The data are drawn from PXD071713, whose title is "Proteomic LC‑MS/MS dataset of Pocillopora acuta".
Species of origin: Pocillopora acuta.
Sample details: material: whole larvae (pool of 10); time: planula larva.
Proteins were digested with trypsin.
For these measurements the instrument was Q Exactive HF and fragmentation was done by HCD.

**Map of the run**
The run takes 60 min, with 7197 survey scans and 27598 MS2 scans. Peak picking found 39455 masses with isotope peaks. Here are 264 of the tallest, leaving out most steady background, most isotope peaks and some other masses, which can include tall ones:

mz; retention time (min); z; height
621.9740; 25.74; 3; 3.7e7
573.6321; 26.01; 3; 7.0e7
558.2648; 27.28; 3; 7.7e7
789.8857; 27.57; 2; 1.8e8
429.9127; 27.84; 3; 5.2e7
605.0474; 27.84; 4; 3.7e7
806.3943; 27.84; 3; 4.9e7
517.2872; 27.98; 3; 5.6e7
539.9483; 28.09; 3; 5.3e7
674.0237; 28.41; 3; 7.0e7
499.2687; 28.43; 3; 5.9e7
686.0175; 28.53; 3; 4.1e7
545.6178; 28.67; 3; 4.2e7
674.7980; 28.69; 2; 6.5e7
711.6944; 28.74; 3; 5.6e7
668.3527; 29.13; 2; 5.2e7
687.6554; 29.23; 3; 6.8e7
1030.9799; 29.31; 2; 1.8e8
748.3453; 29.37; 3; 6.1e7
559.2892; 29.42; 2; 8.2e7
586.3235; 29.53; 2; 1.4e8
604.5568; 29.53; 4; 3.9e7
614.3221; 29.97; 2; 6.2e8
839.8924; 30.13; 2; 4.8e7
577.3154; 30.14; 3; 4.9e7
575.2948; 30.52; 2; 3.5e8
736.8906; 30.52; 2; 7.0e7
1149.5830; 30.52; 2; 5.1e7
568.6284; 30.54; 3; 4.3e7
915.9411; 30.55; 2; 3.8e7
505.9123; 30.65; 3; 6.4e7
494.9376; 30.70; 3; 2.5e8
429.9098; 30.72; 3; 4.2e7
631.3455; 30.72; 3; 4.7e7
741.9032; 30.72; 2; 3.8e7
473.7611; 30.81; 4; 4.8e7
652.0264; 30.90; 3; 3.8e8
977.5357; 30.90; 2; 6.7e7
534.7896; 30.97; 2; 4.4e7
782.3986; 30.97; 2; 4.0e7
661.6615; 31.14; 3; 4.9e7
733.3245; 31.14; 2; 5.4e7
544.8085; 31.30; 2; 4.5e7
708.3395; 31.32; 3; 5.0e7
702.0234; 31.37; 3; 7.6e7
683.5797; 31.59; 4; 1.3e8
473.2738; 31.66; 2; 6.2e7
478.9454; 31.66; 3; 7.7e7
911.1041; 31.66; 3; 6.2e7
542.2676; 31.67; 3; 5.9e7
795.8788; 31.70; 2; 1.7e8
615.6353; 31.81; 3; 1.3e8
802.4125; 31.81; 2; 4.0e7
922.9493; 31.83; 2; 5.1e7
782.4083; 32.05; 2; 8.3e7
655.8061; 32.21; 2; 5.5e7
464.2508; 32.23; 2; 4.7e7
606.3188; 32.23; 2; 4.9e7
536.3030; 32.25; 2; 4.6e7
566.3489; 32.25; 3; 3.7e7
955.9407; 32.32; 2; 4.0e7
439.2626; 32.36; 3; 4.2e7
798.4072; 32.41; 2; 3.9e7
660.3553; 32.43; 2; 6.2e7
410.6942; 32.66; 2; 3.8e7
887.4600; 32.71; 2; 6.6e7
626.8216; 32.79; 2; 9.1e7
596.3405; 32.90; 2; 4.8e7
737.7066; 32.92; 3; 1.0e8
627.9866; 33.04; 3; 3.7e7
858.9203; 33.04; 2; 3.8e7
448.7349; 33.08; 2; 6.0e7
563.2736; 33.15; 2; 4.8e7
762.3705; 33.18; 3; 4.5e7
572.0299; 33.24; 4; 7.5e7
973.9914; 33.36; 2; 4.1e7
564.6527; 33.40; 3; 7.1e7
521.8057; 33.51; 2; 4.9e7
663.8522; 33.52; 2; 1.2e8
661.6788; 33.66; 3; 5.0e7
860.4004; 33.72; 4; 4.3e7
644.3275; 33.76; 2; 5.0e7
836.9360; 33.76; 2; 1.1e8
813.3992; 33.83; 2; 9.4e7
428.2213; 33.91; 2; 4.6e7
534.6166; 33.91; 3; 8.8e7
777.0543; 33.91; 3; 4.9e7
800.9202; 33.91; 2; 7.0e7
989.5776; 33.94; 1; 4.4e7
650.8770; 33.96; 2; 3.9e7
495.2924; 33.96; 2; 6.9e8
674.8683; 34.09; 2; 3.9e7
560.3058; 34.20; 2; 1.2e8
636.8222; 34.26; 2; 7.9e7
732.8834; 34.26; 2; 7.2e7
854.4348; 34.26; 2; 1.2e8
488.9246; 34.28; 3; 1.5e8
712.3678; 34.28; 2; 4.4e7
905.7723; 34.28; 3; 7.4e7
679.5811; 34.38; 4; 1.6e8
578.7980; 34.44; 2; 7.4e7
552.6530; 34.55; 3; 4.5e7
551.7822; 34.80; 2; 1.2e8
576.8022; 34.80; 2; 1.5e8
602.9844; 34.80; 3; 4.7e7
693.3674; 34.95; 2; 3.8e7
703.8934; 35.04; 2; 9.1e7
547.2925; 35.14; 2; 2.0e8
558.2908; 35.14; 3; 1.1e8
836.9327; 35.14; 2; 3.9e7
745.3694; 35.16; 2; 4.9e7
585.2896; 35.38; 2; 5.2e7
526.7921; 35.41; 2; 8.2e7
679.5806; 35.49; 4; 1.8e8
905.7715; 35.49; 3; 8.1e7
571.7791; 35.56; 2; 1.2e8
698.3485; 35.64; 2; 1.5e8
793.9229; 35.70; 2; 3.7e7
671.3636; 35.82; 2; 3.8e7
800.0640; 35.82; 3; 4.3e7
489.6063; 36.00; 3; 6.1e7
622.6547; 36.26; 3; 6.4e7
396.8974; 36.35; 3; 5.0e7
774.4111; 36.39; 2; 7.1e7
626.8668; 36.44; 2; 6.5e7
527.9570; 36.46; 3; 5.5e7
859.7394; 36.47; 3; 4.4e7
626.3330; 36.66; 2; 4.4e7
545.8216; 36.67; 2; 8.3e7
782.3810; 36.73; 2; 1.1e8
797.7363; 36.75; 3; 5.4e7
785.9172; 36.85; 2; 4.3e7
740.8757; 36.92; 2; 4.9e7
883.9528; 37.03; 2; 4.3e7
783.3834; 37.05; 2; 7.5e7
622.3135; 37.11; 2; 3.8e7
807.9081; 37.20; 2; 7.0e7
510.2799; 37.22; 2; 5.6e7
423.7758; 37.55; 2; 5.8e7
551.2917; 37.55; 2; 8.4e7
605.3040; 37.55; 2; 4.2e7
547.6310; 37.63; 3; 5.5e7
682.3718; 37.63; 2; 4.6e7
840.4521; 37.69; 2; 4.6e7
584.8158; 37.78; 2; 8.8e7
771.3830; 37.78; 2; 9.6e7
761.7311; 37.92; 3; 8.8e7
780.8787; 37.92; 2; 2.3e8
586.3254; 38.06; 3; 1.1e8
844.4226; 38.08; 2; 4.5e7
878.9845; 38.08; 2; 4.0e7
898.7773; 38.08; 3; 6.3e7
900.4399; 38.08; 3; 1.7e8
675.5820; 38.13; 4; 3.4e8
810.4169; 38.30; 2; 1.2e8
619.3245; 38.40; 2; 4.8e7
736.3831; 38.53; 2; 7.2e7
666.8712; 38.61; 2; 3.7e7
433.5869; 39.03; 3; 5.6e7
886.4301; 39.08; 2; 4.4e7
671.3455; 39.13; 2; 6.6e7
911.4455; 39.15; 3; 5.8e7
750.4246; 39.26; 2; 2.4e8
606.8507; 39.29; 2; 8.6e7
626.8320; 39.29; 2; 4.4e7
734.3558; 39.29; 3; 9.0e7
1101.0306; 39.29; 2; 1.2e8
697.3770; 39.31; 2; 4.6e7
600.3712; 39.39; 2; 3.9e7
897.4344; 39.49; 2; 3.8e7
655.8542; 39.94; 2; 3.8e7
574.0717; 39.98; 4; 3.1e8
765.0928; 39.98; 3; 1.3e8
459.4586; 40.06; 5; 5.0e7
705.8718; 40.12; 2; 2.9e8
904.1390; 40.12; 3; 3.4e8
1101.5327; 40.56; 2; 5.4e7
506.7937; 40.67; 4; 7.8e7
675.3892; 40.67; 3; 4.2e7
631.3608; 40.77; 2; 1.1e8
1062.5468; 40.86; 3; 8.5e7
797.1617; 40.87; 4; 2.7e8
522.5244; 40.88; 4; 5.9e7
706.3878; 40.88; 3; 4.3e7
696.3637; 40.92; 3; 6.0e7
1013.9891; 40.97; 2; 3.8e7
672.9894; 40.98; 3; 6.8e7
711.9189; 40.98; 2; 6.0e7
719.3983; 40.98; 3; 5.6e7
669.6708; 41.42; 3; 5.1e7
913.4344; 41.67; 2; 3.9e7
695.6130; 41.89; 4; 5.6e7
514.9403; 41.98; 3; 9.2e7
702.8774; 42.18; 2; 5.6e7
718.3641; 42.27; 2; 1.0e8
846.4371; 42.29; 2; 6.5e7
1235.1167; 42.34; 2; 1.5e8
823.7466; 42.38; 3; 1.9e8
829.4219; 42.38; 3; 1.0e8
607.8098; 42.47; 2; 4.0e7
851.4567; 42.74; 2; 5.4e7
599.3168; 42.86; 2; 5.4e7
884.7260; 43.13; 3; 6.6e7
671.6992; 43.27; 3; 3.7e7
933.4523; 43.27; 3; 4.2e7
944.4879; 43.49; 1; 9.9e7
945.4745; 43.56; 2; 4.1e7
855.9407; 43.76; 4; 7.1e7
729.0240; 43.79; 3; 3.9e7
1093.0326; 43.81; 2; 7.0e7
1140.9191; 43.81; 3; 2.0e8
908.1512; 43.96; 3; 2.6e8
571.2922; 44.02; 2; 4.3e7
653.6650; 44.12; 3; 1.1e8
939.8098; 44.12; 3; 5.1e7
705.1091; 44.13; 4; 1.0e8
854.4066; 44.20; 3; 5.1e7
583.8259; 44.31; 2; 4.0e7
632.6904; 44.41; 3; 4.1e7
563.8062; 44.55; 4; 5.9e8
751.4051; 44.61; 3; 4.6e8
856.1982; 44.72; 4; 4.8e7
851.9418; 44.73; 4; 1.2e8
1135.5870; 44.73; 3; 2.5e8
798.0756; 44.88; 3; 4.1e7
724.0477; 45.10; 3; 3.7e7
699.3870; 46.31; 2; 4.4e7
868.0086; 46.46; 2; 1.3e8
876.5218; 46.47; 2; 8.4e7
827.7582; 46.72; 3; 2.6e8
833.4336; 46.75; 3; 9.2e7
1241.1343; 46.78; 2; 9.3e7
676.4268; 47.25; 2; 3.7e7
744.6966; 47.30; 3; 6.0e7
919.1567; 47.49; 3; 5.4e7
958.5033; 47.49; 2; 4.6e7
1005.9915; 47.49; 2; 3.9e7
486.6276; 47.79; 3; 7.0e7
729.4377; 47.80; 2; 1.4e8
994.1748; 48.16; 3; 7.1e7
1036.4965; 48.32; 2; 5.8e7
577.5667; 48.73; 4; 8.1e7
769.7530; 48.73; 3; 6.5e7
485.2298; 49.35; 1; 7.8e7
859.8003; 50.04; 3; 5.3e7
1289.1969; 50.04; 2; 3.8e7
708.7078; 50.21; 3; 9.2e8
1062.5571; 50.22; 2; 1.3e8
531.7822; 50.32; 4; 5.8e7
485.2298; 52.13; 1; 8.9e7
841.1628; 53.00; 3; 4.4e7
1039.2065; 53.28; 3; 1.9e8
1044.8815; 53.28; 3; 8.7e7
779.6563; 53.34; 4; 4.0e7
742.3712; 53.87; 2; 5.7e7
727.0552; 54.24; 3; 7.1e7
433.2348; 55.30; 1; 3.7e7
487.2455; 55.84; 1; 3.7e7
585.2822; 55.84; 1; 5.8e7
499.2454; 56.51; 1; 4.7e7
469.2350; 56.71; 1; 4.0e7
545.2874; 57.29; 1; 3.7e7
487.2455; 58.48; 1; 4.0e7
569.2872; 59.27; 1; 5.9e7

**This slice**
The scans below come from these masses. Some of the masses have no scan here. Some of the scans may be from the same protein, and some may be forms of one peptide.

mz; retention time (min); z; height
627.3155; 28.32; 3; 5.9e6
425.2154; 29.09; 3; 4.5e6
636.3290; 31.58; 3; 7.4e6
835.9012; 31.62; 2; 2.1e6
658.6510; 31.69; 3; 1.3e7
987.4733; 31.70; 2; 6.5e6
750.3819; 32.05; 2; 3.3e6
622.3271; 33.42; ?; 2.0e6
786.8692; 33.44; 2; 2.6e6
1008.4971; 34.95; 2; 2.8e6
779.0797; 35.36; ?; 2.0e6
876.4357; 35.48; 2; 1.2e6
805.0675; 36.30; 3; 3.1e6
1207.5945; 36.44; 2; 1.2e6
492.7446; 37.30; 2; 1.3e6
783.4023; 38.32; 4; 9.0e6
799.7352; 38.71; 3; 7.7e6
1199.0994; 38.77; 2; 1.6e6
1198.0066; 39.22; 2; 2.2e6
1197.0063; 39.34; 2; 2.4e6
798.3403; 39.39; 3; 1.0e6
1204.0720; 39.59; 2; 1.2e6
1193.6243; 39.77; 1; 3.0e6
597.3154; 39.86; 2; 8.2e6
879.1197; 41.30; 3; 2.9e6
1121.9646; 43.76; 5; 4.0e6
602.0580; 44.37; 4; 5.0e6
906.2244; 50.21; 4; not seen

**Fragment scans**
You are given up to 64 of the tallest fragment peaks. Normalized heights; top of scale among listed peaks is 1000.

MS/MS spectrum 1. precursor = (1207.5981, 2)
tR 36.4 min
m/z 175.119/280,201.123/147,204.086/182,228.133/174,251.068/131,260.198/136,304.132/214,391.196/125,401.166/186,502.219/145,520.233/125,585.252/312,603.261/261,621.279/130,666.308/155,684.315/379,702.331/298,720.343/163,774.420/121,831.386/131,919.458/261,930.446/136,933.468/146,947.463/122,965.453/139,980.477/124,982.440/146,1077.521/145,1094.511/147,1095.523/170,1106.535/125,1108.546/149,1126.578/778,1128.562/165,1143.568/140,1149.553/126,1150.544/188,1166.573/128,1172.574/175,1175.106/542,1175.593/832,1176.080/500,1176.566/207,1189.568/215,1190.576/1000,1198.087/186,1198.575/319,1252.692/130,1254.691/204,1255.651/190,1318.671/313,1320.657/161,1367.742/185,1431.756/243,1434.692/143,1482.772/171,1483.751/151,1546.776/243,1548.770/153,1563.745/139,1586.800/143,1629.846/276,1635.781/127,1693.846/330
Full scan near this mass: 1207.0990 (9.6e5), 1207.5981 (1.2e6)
Putative IDs: {"TTSETTVFDLKPYTSYTM(ox)AIK selected as M+1": "near certain"}
Fragment annotation: 260.20 y2; 401.17 b4-H2O; 502.22 b5-H2O; 520.23 b5; 603.26 b6-H2O; 621.28 b6; 702.33 b7-H2O; 720.34 b7; 930.45 y8; 982.44 b9; 1077.52 b19++; 1095.52 b10; 1126.58 y10-CH4SO; 1172.57 y10-H2O; 1175.11 p-CH4SO++; 1190.58 y10; 1198.09 p-H2O++; 1198.58 p-NH3++; 1318.67 y11; 1320.66 b12; 1431.76 y12; 1483.75 b13; 1546.78 y13; 1629.85 y14-CH4SO; 1693.85 y14

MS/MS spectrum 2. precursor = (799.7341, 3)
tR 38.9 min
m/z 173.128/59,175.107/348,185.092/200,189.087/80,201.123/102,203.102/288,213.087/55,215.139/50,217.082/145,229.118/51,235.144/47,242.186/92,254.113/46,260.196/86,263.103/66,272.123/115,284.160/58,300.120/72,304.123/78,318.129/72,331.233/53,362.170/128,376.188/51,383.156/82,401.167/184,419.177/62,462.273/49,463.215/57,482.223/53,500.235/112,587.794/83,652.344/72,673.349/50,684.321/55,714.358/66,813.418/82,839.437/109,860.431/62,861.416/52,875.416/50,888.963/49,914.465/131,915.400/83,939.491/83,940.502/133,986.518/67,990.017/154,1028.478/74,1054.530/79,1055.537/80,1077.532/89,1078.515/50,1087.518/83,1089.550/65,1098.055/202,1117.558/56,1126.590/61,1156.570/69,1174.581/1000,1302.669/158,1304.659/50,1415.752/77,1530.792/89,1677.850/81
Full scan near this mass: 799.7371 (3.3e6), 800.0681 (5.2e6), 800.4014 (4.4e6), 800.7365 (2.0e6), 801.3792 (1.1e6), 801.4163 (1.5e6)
Putative IDs: {"TTSETTVFDLKPYTSYTMAIK": "near certain"}
Fragment annotation: 173.13 TV-CO internal; 175.11 a2; 185.09 b2-H2O; 189.09 TS internal; 201.12 TV internal; 203.10 b2; 217.08 SE internal; 229.12 DL internal; 242.19 y2-H2O; 260.20 y2; 263.10 FD internal; 272.12 b3-H2O; 300.12 TSE-H2O internal; 318.13 TSE internal; 331.23 y3; 362.17 VFD internal; 376.19 FDL internal; 401.17 b4-H2O; 419.18 b4; 462.27 y4; 463.22 TVFD internal; 587.79 y10++; 813.42 y7; 839.44 y14++; 888.96 y15++; 914.47 y8; 939.49 y16++; 990.02 y17++; 1054.53 y18++; 1077.53 y9; 1089.55 y19-NH3++; 1098.06 y19++; 1156.57 y10-H2O; 1174.58 y10; 1302.67 y11; 1415.75 y12; 1530.79 y13; 1677.85 y14

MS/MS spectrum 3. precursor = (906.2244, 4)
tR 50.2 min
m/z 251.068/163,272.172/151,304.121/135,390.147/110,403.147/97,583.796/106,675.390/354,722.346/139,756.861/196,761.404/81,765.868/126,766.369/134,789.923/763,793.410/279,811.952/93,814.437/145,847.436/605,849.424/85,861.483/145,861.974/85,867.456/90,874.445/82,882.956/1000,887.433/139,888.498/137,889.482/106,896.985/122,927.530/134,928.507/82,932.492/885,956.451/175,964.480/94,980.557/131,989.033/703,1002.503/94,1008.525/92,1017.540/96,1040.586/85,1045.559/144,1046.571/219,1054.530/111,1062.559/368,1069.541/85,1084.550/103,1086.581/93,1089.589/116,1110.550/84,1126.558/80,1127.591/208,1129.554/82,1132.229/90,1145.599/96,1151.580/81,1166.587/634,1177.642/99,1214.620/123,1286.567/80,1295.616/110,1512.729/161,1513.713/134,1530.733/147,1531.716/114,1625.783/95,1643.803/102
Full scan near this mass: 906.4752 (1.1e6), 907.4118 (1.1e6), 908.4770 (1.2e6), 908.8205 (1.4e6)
Putative IDs: {"LLFNLEHIM(ox)SNDSIIVADGGDFVGSAAYILRPR selected as M+2": "very likely"}
Fragment annotation: 272.17 y2; 675.39 y12++; 722.35 b12++; 756.86 b13-H2O++; 761.40 y14++; 765.87 b13++; 766.37 b13++ iso1; 789.92 y15++; 847.44 y16++; 874.45 y17-NH3++; 882.96 y17++; 932.49 y18++; 980.56 b8; 989.03 y19++; 1045.56 y20++; 1069.54 b20-H2O++; 1110.55 b9-NH3; 1127.59 b9; 1214.62 b10; 1512.73 b13-H2O; 1513.71 b13-NH3; 1530.73 b13; 1625.78 b14-H2O; 1643.80 b14

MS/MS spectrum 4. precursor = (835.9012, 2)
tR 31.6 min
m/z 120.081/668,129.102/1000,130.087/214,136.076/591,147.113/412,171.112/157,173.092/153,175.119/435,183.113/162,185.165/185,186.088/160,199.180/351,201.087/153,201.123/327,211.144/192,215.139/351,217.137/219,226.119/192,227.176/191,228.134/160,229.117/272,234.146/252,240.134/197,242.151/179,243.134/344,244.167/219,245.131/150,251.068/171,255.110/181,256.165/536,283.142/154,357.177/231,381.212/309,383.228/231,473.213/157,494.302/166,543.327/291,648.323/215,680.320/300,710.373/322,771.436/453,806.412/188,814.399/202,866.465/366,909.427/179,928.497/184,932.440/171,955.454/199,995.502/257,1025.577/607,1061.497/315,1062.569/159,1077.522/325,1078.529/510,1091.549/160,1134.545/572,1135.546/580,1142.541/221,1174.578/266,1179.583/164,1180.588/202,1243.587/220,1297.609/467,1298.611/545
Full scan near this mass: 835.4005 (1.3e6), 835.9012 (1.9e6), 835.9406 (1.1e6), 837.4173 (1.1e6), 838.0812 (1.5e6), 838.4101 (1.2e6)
Putative IDs: {"LENATM(ox)EGVSEIFSK": "near certain"}
Fragment annotation: 120.08 immonium F; 129.10 y1-H2O; 130.09 y1-NH3; 147.11 y1; 215.14 a2; 234.15 y2; 243.13 b2; 357.18 b3; 381.21 y3; 494.30 y4; 710.37 y6; 866.47 y8; 995.50 y9; 1142.54 y10; 1179.58 y11-CH4SO; 1180.59 y11-CH4SO iso1; 1243.59 y11; 1297.61 y12-NH3; 1298.61 y12-NH3 iso1

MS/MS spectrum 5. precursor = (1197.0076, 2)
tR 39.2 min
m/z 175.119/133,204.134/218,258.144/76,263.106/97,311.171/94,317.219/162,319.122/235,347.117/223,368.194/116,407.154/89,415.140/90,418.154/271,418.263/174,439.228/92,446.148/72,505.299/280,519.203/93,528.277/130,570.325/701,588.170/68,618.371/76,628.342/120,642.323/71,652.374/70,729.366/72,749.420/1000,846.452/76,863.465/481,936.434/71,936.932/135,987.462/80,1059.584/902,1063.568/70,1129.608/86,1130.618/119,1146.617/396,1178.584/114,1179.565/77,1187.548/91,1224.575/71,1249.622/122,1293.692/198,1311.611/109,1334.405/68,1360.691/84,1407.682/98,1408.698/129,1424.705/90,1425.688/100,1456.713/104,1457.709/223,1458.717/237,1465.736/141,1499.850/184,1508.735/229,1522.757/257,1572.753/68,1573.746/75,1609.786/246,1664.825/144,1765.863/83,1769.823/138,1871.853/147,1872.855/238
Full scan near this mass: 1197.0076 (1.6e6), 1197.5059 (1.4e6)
Putative IDs: {"DSSSSC(cam)C(cam)SGGDFSPVNPFSTLGK": "near certain"}
Fragment annotation: 204.13 y2; 311.17 PVN internal; 317.22 y3; 407.15 GDFS internal; 418.26 y4; 446.15 b5-H2O; 505.30 y5; 642.32 PVNPFS internal; 652.37 y6; 749.42 y7; 863.47 y8; 1059.58 y10; 1146.62 y11; 1293.69 y12; 1408.70 y13; 1465.74 y14; 1522.76 y15; 1609.79 y16; 1769.82 y17

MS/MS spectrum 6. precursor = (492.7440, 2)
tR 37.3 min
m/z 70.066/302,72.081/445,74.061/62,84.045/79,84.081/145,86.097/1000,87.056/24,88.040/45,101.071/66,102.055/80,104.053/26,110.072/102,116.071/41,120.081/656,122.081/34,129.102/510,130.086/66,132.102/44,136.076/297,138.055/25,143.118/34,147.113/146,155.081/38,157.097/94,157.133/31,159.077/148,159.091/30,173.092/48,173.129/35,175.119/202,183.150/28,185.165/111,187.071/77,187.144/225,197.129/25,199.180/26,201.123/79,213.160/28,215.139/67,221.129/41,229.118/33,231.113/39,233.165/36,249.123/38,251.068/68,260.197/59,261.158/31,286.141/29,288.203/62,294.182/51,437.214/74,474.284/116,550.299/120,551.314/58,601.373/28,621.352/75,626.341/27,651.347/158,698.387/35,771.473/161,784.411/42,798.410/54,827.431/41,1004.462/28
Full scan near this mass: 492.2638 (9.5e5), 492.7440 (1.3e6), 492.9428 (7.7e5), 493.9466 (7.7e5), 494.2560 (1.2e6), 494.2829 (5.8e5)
Putative IDs: {"DAFTLFDR": "near certain"}
Fragment annotation: 74.06 immonium T; 86.10 immonium L/I; 88.04 a1; 120.08 immonium F; 159.08 a2; 175.12 y1; 187.07 b2; 437.21 y3; 550.30 y4; 651.35 y5; 798.41 y6

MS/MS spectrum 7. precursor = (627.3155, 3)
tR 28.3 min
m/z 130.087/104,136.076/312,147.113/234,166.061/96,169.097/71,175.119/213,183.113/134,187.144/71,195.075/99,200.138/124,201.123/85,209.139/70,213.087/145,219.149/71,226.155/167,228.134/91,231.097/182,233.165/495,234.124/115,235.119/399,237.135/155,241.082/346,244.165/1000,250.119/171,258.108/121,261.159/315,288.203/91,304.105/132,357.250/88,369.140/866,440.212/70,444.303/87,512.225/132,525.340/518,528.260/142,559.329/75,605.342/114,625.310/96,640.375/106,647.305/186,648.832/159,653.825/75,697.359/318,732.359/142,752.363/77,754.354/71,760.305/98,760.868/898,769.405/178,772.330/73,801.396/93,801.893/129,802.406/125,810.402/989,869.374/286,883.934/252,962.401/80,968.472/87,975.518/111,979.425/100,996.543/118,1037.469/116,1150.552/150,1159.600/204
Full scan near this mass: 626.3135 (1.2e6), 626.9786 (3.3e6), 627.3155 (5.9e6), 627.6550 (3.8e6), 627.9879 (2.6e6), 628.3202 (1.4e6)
Putative IDs: {"EEQVPHYNIEDPALPK selected as M+1": "near certain"}
Fragment annotation: 130.09 y1-NH3; 136.08 immonium Y; 147.11 y1; 226.16 y2-H2O; 231.10 a2; 241.08 b2-H2O; 244.17 y2; 357.25 y3; 369.14 b3-H2O; 512.23 PHYN internal; 525.34 y5; 528.26 HYNI internal; 625.31 PHYNI internal; 648.83 y11++; 697.36 y12++; 754.35 PHYNIE internal; 769.41 y7; 802.41 y14-NH3++; 979.43 b8-H2O; 996.54 y9; 1159.60 y10

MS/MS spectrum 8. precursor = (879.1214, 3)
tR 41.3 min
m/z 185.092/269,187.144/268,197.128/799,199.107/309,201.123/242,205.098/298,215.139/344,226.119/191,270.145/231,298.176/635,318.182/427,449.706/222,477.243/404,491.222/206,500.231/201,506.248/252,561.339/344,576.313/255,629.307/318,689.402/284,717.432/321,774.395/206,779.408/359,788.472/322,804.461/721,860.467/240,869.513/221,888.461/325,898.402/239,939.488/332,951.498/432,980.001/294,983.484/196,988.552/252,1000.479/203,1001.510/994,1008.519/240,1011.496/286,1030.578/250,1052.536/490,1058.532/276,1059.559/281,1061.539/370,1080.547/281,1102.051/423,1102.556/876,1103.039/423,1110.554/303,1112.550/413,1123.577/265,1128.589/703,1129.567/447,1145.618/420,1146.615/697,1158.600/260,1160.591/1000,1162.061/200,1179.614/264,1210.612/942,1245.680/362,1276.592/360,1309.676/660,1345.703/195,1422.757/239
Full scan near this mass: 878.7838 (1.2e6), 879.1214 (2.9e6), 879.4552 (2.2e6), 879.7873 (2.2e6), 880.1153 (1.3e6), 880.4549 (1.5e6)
Putative IDs: {"GFLLSNPSTEEIDKTLSQAQEVAR selected as M+2": "very likely"}
Fragment annotation: 205.10 b2; 318.18 b3; 888.46 y8; 1001.51 y18++; 1058.53 y19++; 1080.55 b20++; 1102.05 y20++; 1102.56 y20++ iso1; 1158.60 y21++; 1345.70 y12

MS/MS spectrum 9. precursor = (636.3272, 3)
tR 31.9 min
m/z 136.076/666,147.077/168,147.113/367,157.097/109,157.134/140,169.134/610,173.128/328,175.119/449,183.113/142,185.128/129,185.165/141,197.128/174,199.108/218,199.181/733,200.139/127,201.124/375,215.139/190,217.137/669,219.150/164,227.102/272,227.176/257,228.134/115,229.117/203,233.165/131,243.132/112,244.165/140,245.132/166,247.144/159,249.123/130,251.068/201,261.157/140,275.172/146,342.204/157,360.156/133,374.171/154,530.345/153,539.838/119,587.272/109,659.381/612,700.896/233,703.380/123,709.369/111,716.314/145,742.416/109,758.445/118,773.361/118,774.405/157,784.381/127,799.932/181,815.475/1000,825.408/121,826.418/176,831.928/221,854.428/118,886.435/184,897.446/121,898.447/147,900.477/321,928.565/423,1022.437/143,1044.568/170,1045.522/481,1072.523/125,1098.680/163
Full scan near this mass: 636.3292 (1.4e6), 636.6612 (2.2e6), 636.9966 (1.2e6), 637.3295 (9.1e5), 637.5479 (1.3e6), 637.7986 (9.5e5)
Putative IDs: {"IMDM(ox)GSGTGLLGVELNKR": "near certain"}
Fragment annotation: 175.12 y1; 217.14 a2; 245.13 b2; 342.20 VEL internal; 360.16 b3; 530.35 y4; 659.38 y5; 700.90 y14++; 742.42 y15-CH4SO++; 758.45 y6; 774.41 y15++; 799.93 y16-CH4SO++; 815.48 y7; 831.93 y16++; 897.45 y17++; 928.57 y8; 1098.68 y10

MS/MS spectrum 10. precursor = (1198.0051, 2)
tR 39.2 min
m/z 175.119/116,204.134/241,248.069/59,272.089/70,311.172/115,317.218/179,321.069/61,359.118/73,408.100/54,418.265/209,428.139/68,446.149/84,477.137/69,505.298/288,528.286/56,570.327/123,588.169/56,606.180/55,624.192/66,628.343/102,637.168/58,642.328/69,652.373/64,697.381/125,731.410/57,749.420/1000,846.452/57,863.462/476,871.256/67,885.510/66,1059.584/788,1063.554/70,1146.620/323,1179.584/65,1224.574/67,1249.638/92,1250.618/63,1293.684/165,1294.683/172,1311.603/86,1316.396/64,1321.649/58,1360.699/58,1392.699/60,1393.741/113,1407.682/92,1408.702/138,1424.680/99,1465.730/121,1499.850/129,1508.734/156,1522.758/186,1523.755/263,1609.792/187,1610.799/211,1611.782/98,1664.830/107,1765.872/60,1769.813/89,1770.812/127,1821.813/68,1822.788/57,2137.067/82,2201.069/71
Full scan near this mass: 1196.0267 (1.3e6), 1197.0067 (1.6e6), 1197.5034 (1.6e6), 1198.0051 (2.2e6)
Putative IDs: {"DSSSSC(cam)C(cam)SGGDFSPTNPFSTLGK": "very likely"}
Fragment annotation: 204.13 y2; 272.09 b3-H2O; 317.22 y3; 359.12 b4-H2O; 408.10 SC(cam)C(cam) internal; 418.27 y4; 446.15 b5-H2O; 505.30 y5; 606.18 b6-H2O; 624.19 b6; 652.37 y6; 731.41 y7-H2O; 749.42 y7; 863.46 y8; 871.26 b8

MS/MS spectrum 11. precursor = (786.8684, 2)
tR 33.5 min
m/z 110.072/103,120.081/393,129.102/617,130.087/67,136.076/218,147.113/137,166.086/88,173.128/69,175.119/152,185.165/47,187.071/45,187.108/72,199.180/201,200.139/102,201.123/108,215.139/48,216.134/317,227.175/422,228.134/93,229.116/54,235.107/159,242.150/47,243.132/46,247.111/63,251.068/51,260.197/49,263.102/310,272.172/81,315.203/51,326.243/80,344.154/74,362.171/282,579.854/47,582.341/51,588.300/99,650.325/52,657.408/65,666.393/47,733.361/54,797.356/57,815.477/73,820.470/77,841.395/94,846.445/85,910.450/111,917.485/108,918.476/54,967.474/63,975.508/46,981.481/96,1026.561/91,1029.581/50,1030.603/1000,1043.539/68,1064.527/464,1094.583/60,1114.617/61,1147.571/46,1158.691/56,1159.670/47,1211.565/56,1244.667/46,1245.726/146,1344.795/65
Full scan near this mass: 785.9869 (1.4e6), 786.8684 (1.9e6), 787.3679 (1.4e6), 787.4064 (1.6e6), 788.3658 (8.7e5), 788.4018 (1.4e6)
Putative IDs: {"DFVM(ox)PGEDASFTIK": "near certain"}
Fragment annotation: 120.08 immonium F; 129.10 y1-H2O; 130.09 y1-NH3; 147.11 y1; 235.11 a2; 260.20 y2; 263.10 b2; 362.17 b3; 910.45 y8; 967.47 y9; 1064.53 y10; 1147.57 y11-CH4SO; 1211.57 y11
Probable second peptide in the scan: ILVSKPLYVALAQR/2 at m/z 785.99, with 175.12 y1; 227.18 b2; 326.24 b3; 657.41 y6; 820.47 y7; 1030.60 y9; 1245.73 y11; 1344.80 y12

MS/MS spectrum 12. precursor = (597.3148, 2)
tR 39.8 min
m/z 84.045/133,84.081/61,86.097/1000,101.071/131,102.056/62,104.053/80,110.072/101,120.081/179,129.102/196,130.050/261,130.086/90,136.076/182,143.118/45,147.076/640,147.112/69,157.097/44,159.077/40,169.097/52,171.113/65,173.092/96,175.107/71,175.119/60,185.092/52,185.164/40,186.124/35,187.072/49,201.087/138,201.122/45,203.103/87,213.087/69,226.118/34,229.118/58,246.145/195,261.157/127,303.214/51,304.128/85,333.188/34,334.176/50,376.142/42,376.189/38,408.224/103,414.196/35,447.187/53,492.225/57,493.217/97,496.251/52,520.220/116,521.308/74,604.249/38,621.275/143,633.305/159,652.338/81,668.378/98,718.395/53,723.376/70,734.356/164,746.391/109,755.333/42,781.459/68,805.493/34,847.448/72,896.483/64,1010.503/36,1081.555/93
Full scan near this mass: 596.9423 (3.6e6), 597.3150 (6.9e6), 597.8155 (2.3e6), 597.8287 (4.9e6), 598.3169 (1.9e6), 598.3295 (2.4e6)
Putative IDs: {"TTPAMGYILVQ": "very likely"}
Fragment annotation: 84.05 immonium Q-NH3; 86.10 immonium L/I; 101.07 immonium Q; 104.05 immonium M; 130.05 y1-NH3; 136.08 immonium Y; 147.08 y1; 175.11 a2; 185.09 b2-H2O; 203.10 b2; 229.12 y2-NH3; 246.15 y2; 334.18 GYI internal; 520.22 PAMGY internal; 633.31 PAMGYI internal
Probable second peptide in the scan: LGQDLFLFNK/2 at m/z 597.83, with 147.11 y1; 171.11 b2; 261.16 y2; 408.22 y3; 414.20 b4; 521.31 y4; 668.38 y5; 781.46 y6; 896.48 y7

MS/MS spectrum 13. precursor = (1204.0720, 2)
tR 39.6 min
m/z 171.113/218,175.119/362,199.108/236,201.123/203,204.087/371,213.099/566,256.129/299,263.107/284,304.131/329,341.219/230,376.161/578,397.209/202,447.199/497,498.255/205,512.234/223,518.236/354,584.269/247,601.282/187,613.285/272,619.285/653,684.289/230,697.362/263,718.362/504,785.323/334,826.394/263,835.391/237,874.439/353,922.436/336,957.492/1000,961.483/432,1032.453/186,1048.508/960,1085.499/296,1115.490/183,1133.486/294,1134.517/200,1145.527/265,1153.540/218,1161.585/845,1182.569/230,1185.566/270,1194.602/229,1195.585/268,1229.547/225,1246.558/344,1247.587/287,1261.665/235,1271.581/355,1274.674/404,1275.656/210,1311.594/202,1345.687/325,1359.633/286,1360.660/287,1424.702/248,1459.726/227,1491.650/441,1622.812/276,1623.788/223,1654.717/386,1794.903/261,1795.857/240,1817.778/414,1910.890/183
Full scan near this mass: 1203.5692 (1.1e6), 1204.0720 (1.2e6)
Putative IDs: {"TPGIEDGDYNAIISSGVVTAAYGH": "near certain"}
Fragment annotation: 171.11 a2; 199.11 b2; 201.12 IS internal; 213.10 y2; 256.13 b3; 376.16 y3; 397.21 PGIE internal; 447.20 y4; 498.26 b5; 512.23 PGIED internal; 518.24 y5; 601.28 y6-H2O; 613.29 b6; 619.29 y6; 718.36 y7; 785.32 b8; 874.44 y9; 961.48 y10; 1048.51 y11; 1133.49 b11; 1153.54 y23++; 1161.59 y12; 1229.55 b12-NH3; 1246.56 b12; 1274.67 y13; 1345.69 y14; 1359.63 b13; 1459.73 y15; 1622.81 y16

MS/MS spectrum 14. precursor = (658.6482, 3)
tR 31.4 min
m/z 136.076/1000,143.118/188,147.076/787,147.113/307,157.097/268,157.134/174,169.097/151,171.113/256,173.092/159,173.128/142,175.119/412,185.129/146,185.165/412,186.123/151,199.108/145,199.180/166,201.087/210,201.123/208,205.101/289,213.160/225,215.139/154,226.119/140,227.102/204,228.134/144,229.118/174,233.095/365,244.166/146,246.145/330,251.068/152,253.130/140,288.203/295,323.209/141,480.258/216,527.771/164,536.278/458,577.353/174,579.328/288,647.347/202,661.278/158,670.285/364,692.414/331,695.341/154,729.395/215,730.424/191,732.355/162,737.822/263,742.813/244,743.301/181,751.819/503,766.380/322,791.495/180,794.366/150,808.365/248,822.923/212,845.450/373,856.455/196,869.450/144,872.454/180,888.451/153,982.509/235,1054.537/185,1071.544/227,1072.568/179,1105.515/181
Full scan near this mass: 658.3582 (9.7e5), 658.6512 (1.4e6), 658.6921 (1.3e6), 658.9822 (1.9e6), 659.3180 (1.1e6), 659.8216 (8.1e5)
Putative IDs: {"HGGDNGDKTTPAMGYILVQ": "very likely"}
Fragment annotation: 136.08 immonium Y; 147.08 y1; 228.13 y2-H2O; 229.12 y2-NH3; 246.15 y2; 661.28 b14-H2O++; 670.29 b14++; 742.81 b15-H2O++; 743.30 b15-NH3++; 751.82 b15++; 808.37 b16++

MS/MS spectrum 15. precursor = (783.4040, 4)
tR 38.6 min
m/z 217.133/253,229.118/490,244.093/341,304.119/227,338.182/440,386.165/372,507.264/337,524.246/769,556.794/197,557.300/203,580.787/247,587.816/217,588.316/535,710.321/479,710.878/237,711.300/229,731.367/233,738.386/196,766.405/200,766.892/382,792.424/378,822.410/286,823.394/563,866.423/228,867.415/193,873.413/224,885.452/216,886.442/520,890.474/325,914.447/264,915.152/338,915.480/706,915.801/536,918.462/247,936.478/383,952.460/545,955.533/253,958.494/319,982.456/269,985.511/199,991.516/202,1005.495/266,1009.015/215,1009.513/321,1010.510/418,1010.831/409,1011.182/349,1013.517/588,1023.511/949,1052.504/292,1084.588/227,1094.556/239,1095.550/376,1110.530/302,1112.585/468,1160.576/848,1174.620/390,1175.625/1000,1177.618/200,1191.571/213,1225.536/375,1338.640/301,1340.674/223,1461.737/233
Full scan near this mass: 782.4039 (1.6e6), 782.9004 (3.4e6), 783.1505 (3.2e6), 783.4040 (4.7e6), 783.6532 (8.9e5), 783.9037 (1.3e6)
Putative IDs: {"VGNDPVRFQVIDQQATSLHSLIADGEYR selected as M+2": "near certain"}
Fragment annotation: 229.12 ID internal; 244.09 DQ internal; 338.18 y2; 386.17 b4; 507.26 b9++; 524.25 y4; 556.79 b10++; 557.30 b10++ iso1; 580.79 y10++; 710.32 y6; 731.37 y13++; 738.39 b7; 766.89 y14++; 822.41 y15-NH3++; 823.39 y7; 885.45 b8; 886.44 y16-NH3++; 915.15 y24+++; 915.48 y24+++ iso1; 918.46 y8-H2O; 936.48 y8; 952.46 y17++; 985.51 b27+++; 991.52 y26+++; 1005.50 y9-H2O; 1009.02 y18++; 1009.51 y18++ iso1; 1010.51 y27+++; 1013.52 b9; 1023.51 y9; 1084.59 a10; 1094.56 b10-H2O; 1095.55 b10-NH3; 1112.59 b10; 1160.58 y10; 1340.67 b12; 1461.74 y13

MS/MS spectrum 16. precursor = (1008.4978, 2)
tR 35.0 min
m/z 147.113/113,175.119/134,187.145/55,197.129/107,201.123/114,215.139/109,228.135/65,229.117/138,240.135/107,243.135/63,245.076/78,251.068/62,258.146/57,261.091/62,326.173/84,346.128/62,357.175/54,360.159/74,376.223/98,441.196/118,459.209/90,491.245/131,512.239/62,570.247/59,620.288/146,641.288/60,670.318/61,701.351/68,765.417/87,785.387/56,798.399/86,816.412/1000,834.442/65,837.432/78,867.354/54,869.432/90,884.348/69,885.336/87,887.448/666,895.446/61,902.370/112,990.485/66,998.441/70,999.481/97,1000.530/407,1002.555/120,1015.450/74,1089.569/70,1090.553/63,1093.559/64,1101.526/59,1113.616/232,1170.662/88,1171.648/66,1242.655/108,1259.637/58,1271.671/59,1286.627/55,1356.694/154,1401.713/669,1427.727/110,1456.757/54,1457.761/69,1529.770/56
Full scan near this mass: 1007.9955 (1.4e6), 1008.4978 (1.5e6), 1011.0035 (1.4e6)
Putative IDs: {"LTEDEANELLAPVEDTQK selected as M+1": "near certain"}
Fragment annotation: 147.11 y1; 187.15 a2; 197.13 b2-H2O; 201.12 VE-CO internal; 215.14 b2; 229.12 VE internal; 243.14 EL internal; 245.08 ED internal; 258.15 y2-NH3; 326.17 b3-H2O; 357.18 NEL internal; 376.22 y3; 441.20 b4-H2O; 459.21 b4; 491.25 y4; 620.29 y5; 701.35 y6-H2O; 798.40 y7-H2O; 816.41 y7; 869.43 y8-H2O; 887.45 y8; 902.37 b8; 998.44 b9-NH3; 999.48 p-NH3++; 1000.53 y9; 1015.45 b9; 1113.62 y10; 1242.66 y11; 1356.69 y12; 1427.73 y13

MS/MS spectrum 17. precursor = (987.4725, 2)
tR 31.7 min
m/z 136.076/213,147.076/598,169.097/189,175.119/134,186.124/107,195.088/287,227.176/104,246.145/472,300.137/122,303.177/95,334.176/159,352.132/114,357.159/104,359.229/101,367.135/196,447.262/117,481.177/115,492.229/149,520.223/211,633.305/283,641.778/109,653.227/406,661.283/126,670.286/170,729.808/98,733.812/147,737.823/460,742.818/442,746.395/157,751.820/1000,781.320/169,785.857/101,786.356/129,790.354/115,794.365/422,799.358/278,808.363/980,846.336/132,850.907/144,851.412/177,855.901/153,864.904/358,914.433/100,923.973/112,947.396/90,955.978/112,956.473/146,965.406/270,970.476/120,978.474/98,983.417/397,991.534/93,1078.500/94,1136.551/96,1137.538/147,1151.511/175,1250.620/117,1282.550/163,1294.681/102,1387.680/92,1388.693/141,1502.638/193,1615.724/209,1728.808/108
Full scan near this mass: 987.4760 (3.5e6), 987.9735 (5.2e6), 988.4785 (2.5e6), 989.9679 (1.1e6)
The same neutral mass as scan 14, at another charge and at about the same time. Recurring here: scan 14's b14++, b15++, b16++, y1 and y2.
Putative IDs: {"HGGDNGDKTTPAMGYILVQ": "near certain"}
Fragment annotation: 136.08 immonium Y; 147.08 y1; 169.10 PA internal; 195.09 b2; 227.18 IL internal; 246.15 y2; 300.14 PAM internal; 334.18 GYI internal; 352.13 MGY internal; 357.16 PAMG internal; 359.23 y3; 367.14 b4; 447.26 GYIL internal; 481.18 b5; 520.22 PAMGY internal; 633.31 PAMGYI internal; 641.78 b13++; 653.23 b7; 661.28 b14-H2O++; 670.29 b14++; 742.82 b15-H2O++; 751.82 b15++; 781.32 b8; 799.36 b16-H2O++; 808.36 b16++; 855.90 b17-H2O++; 864.90 b17++; 914.43 b18++; 965.41 b10-H2O; 978.47 p-H2O++; 983.42 b10; 991.53 y9; 1151.51 b12; 1282.55 b13; 1502.64 b15; 1615.72 b16; 1728.81 b17

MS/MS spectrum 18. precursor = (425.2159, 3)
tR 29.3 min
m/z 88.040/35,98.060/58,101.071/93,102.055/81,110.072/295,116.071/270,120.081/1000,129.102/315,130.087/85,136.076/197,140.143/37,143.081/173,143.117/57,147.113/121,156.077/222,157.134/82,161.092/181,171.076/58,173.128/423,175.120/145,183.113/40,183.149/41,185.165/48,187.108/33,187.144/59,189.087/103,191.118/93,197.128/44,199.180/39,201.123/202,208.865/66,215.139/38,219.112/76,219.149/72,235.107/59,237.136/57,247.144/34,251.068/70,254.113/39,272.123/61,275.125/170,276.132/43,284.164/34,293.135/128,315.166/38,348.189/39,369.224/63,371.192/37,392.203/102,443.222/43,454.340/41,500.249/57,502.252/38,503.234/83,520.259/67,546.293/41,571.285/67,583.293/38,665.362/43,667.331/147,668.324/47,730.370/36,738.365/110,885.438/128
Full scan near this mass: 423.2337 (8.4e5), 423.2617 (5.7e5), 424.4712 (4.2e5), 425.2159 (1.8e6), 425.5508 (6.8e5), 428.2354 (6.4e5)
Putative IDs: {"STTVFAFQVHH": "near certain"}
Fragment annotation: 101.07 immonium Q; 110.07 immonium H; 120.08 immonium F; 156.08 y1; 161.09 a2; 171.08 b2-H2O; 173.13 TV-CO internal; 183.11 TV-H2O internal; 189.09 b2; 191.12 FA-CO internal; 201.12 TV internal; 219.11 FA internal; 219.15 VF-CO internal; 237.14 VH internal; 247.14 VF internal; 272.12 b3-H2O; 275.13 y2-H2O; 293.14 y2; 348.19 TVF internal; 371.19 b4-H2O; 392.20 y3; 443.22 y7++; 502.25 y4-H2O; 503.23 y4-NH3; 520.26 y4; 667.33 y5; 738.37 y6; 885.44 y7

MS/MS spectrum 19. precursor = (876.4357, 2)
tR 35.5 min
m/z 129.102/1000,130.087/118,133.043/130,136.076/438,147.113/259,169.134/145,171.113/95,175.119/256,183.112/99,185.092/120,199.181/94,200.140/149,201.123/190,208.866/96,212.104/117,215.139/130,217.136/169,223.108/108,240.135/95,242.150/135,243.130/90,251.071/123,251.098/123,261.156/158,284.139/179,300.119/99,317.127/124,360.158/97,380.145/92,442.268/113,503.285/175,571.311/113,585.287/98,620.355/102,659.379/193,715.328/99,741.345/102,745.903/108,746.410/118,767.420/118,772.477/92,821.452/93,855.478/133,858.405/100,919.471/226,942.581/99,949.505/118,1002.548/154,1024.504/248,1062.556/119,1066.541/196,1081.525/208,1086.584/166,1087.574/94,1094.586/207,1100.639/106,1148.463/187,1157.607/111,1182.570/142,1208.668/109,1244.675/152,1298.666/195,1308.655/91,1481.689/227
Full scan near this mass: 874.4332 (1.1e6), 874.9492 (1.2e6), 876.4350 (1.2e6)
Putative IDs: {"IMDM(ox)GSGTGLLGVELNK selected as M+1": "near certain"}
Fragment annotation: 129.10 y1-H2O; 130.09 y1-NH3; 147.11 y1; 217.14 a2; 261.16 y2; 360.16 b3; 503.29 y4; 659.38 y6; 942.58 y9; 1100.64 y11; 1244.68 y13

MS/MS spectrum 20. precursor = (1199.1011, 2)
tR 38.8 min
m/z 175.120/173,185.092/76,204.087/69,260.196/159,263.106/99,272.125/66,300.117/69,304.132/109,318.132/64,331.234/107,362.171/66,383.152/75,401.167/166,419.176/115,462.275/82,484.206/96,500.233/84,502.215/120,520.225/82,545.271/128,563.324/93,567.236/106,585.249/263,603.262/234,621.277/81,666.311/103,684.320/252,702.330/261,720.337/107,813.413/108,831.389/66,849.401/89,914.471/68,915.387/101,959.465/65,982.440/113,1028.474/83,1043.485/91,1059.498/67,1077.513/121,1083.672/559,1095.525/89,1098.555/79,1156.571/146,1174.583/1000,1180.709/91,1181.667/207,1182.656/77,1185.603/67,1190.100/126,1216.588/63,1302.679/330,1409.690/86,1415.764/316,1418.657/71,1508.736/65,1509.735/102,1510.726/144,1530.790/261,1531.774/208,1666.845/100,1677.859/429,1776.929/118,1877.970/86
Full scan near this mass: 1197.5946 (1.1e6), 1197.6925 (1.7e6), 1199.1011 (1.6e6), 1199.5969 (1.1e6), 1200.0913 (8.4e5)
Same neutral mass as scan 2, in a different charge state and at about the same time. Recurring here: that scan's y4, y7, y8, y10, y11, y12, y13 and y14.
Putative IDs: {"TTSETTVFDLKPYTSYTMAIK": "near certain"}
Fragment annotation: 185.09 b2-H2O; 260.20 y2; 272.13 b3-H2O; 300.12 TSE-H2O internal; 304.13 TMA internal; 318.13 TSE internal; 331.23 y3; 362.17 VFD internal; 401.17 b4-H2O; 419.18 b4; 462.28 y4; 502.22 b5-H2O; 520.23 b5; 563.32 y5; 603.26 b6-H2O; 621.28 b6; 702.33 b7-H2O; 720.34 b7; 813.41 y7; 849.40 b8-H2O; 914.47 y8; 959.47 b17-H2O++; 982.44 b9; 1095.53 b10; 1156.57 y10-H2O; 1174.58 y10; 1190.10 p-H2O++; 1302.68 y11; 1415.76 y12; 1530.79 y13; 1677.86 y14; 1776.93 y15; 1877.97 y16

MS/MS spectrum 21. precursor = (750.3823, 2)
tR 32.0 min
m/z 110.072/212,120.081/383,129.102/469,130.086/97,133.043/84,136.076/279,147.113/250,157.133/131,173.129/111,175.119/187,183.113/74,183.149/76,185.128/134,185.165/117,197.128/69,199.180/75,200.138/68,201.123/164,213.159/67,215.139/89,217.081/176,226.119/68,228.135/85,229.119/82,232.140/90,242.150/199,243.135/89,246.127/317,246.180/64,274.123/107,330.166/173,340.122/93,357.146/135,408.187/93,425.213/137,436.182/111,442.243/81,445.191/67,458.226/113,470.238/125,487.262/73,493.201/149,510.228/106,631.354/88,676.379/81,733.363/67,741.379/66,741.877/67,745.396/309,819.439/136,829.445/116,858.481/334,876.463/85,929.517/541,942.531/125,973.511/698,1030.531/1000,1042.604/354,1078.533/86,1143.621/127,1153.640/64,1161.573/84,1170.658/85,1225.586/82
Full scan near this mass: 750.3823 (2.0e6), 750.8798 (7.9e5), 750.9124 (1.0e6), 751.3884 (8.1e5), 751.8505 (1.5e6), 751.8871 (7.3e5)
Putative IDs: {"AGNNLGPGPFSAIER": "very likely"}
Fragment annotation: 120.08 immonium F; 175.12 y1; 340.12 b4-NH3; 442.24 a5; 470.24 b5; 487.26 y9++; 510.23 b6-NH3; 741.38 p-H2O++; 741.88 p-NH3++; 819.44 y7; 876.46 y8; 973.51 y9; 1030.53 y10; 1143.62 y11
Probable second peptide in the scan: TDLQLALNTAQVGR/2 at m/z 750.41, with 217.08 b2; 232.14 y2; 330.17 b3; 458.23 b4; 631.35 y6; 745.40 y7; 858.48 y8; 929.52 y9; 1042.60 y10; 1170.66 y11

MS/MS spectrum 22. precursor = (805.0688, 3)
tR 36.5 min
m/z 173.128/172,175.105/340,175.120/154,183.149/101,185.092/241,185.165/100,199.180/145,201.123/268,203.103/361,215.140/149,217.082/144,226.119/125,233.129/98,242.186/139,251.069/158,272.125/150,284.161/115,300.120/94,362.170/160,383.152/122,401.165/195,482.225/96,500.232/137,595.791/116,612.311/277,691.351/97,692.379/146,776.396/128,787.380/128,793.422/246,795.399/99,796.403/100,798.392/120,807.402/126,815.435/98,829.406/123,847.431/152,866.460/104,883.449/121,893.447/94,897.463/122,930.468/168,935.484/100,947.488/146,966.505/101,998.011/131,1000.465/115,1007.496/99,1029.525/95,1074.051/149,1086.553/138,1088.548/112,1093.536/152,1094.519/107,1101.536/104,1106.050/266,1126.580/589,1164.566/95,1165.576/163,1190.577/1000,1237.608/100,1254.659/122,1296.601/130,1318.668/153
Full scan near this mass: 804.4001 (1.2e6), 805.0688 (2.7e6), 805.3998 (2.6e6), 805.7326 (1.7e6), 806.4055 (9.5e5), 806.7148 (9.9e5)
Compared with scan 20, this peptide measures about 16.00 Da heavier. Moved by the same mass: that scan's y7 to 829.41, y8 to 930.47, y10 to 1190.58, y11 to 1318.67.
Putative IDs: {"TTSETTVFDLKPYTSYTM(ox)AIK": "very likely"}
Fragment annotation: 175.11 a2; 185.09 b2-H2O; 203.10 b2; 242.19 y2-H2O; 272.13 b3-H2O; 362.17 VFD internal; 401.17 b4-H2O; 595.79 y10++; 612.31 b11++; 815.44 y14-CH4SO++; 829.41 y7; 847.43 y14++; 866.46 y8-CH4SO; 930.47 y8; 947.49 y16++; 998.01 y17++; 1029.53 y9-CH4SO; 1074.05 y19-CH4SO++; 1106.05 y19++; 1126.58 y10-CH4SO; 1190.58 y10; 1318.67 y11

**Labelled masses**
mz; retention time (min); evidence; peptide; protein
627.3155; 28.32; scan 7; EEQVPHYNIEDPALPK selected as M+1; Methyltransferase domain-containing protein (A0AAU9XG56)
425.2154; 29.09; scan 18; STTVFAFQVHH; Methyltransferase domain-containing protein (A0AAU9XG56)
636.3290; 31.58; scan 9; IMDM(ox)GSGTGLLGVELNKR; Methyltransferase domain-containing protein (A0AAU9XG56)
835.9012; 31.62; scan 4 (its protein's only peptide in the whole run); LENATM(ox)EGVSEIFSK; Uncharacterized protein (A0A3M6T7D4) (rests on one peptide)
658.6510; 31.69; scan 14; HGGDNGDKTTPAMGYILVQ; Fibrinogen C-terminal domain-containing protein (A0A3M6USX8)
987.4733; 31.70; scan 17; HGGDNGDKTTPAMGYILVQ; Fibrinogen C-terminal domain-containing protein (A0A3M6USX8)
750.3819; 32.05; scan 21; AGNNLGPGPFSAIER; Neuroglian (A0AAU9WD57)
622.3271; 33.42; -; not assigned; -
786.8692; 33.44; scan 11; DFVM(ox)PGEDASFTIK; Elongation factor Tu (A0AAU9WCM2)
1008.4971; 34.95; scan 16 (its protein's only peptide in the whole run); LTEDEANELLAPVEDTQK selected as M+1; EF-hand domain-containing protein (A0A3M6UBN0) (rests on one peptide)
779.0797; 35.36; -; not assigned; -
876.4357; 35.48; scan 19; IMDM(ox)GSGTGLLGVELNK selected as M+1; Methyltransferase domain-containing protein (A0AAU9XG56)
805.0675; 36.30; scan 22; TTSETTVFDLKPYTSYTM(ox)AIK; Neuroglian (A0AAU9WD57)
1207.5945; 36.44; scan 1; TTSETTVFDLKPYTSYTM(ox)AIK selected as M+1; Neuroglian (A0AAU9WD57)
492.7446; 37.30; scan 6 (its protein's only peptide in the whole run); DAFTLFDR; EF-hand domain-containing protein (A0A3M6UBN0) (rests on one peptide)
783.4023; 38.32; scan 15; VGNDPVRFQVIDQQATSLHSLIADGEYR selected as M+2; Fibrinogen C-terminal domain-containing protein (A0A3M6USX8)
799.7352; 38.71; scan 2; TTSETTVFDLKPYTSYTMAIK; Neuroglian (A0AAU9WD57)
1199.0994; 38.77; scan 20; TTSETTVFDLKPYTSYTMAIK; Neuroglian (A0AAU9WD57)
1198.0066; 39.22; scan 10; DSSSSC(cam)C(cam)SGGDFSPTNPFSTLGK; a variant or close relative of Fibrinogen C-terminal domain-containing protein (A0A3M6USX8)
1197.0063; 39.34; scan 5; DSSSSC(cam)C(cam)SGGDFSPVNPFSTLGK; Fibrinogen C-terminal domain-containing protein (A0A3M6USX8)
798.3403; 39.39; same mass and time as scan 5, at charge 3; DSSSSC(cam)C(cam)SGGDFSPVNPFSTLGK; Fibrinogen C-terminal domain-containing protein (A0A3M6USX8)
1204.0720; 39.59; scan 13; TPGIEDGDYNAIISSGVVTAAYGH; Methyltransferase domain-containing protein (A0AAU9XG56)
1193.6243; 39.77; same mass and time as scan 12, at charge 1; TTPAMGYILVQ; Fibrinogen C-terminal domain-containing protein (A0A3M6USX8)
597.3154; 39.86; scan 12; TTPAMGYILVQ; Fibrinogen C-terminal domain-containing protein (A0A3M6USX8)
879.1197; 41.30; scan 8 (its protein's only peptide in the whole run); GFLLSNPSTEEIDKTLSQAQEVAR selected as M+2; 2-hydroxyacyl-CoA lyase 2 (A0A3M6UYF3) (rests on one peptide)
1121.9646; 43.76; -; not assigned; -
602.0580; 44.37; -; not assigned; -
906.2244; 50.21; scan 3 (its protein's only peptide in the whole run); LLFNLEHIM(ox)SNDSIIVADGGDFVGSAAYILRPR selected as M+2; 2-hydroxyacyl-CoA lyase 2 (A0A3M6UYF3) (rests on one peptide)

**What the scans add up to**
- Scans 1, 2, 20, 21 and 22: 2 peptides of Neuroglian (PMEA_00004701, A0AAU9WD57, Pocillopora meandrina). These scans cover residues 615-629 and 705-725 of its 1081 residues.
- Scans 3 and 8: 2 peptides of 2-hydroxyacyl-CoA lyase 2 (pdam_00017975, A0A3M6UYF3, Pocillopora damicornis). These scans cover residues 472-504 and 608-631 of its 654 residues.
- Scans 5, 10, 12, 14, 15 and 17: 5 peptides of Fibrinogen C-terminal domain-containing protein (pdam_00018067, A0A3M6USX8, Pocillopora damicornis) or of its close relatives.
- Scans 6 and 16: 2 peptides of EF-hand domain-containing protein (pdam_00022885, A0A3M6UBN0, Pocillopora damicornis). These scans cover residues 14-21 and 115-132 of its 152 residues.
- Scans 7, 9, 13, 18 and 19: 5 peptides of Methyltransferase domain-containing protein (PMEA_00023364, A0AAU9XG56, Pocillopora meandrina). These scans cover residues 79-96, 133-156 and 205-231 of its 237 residues.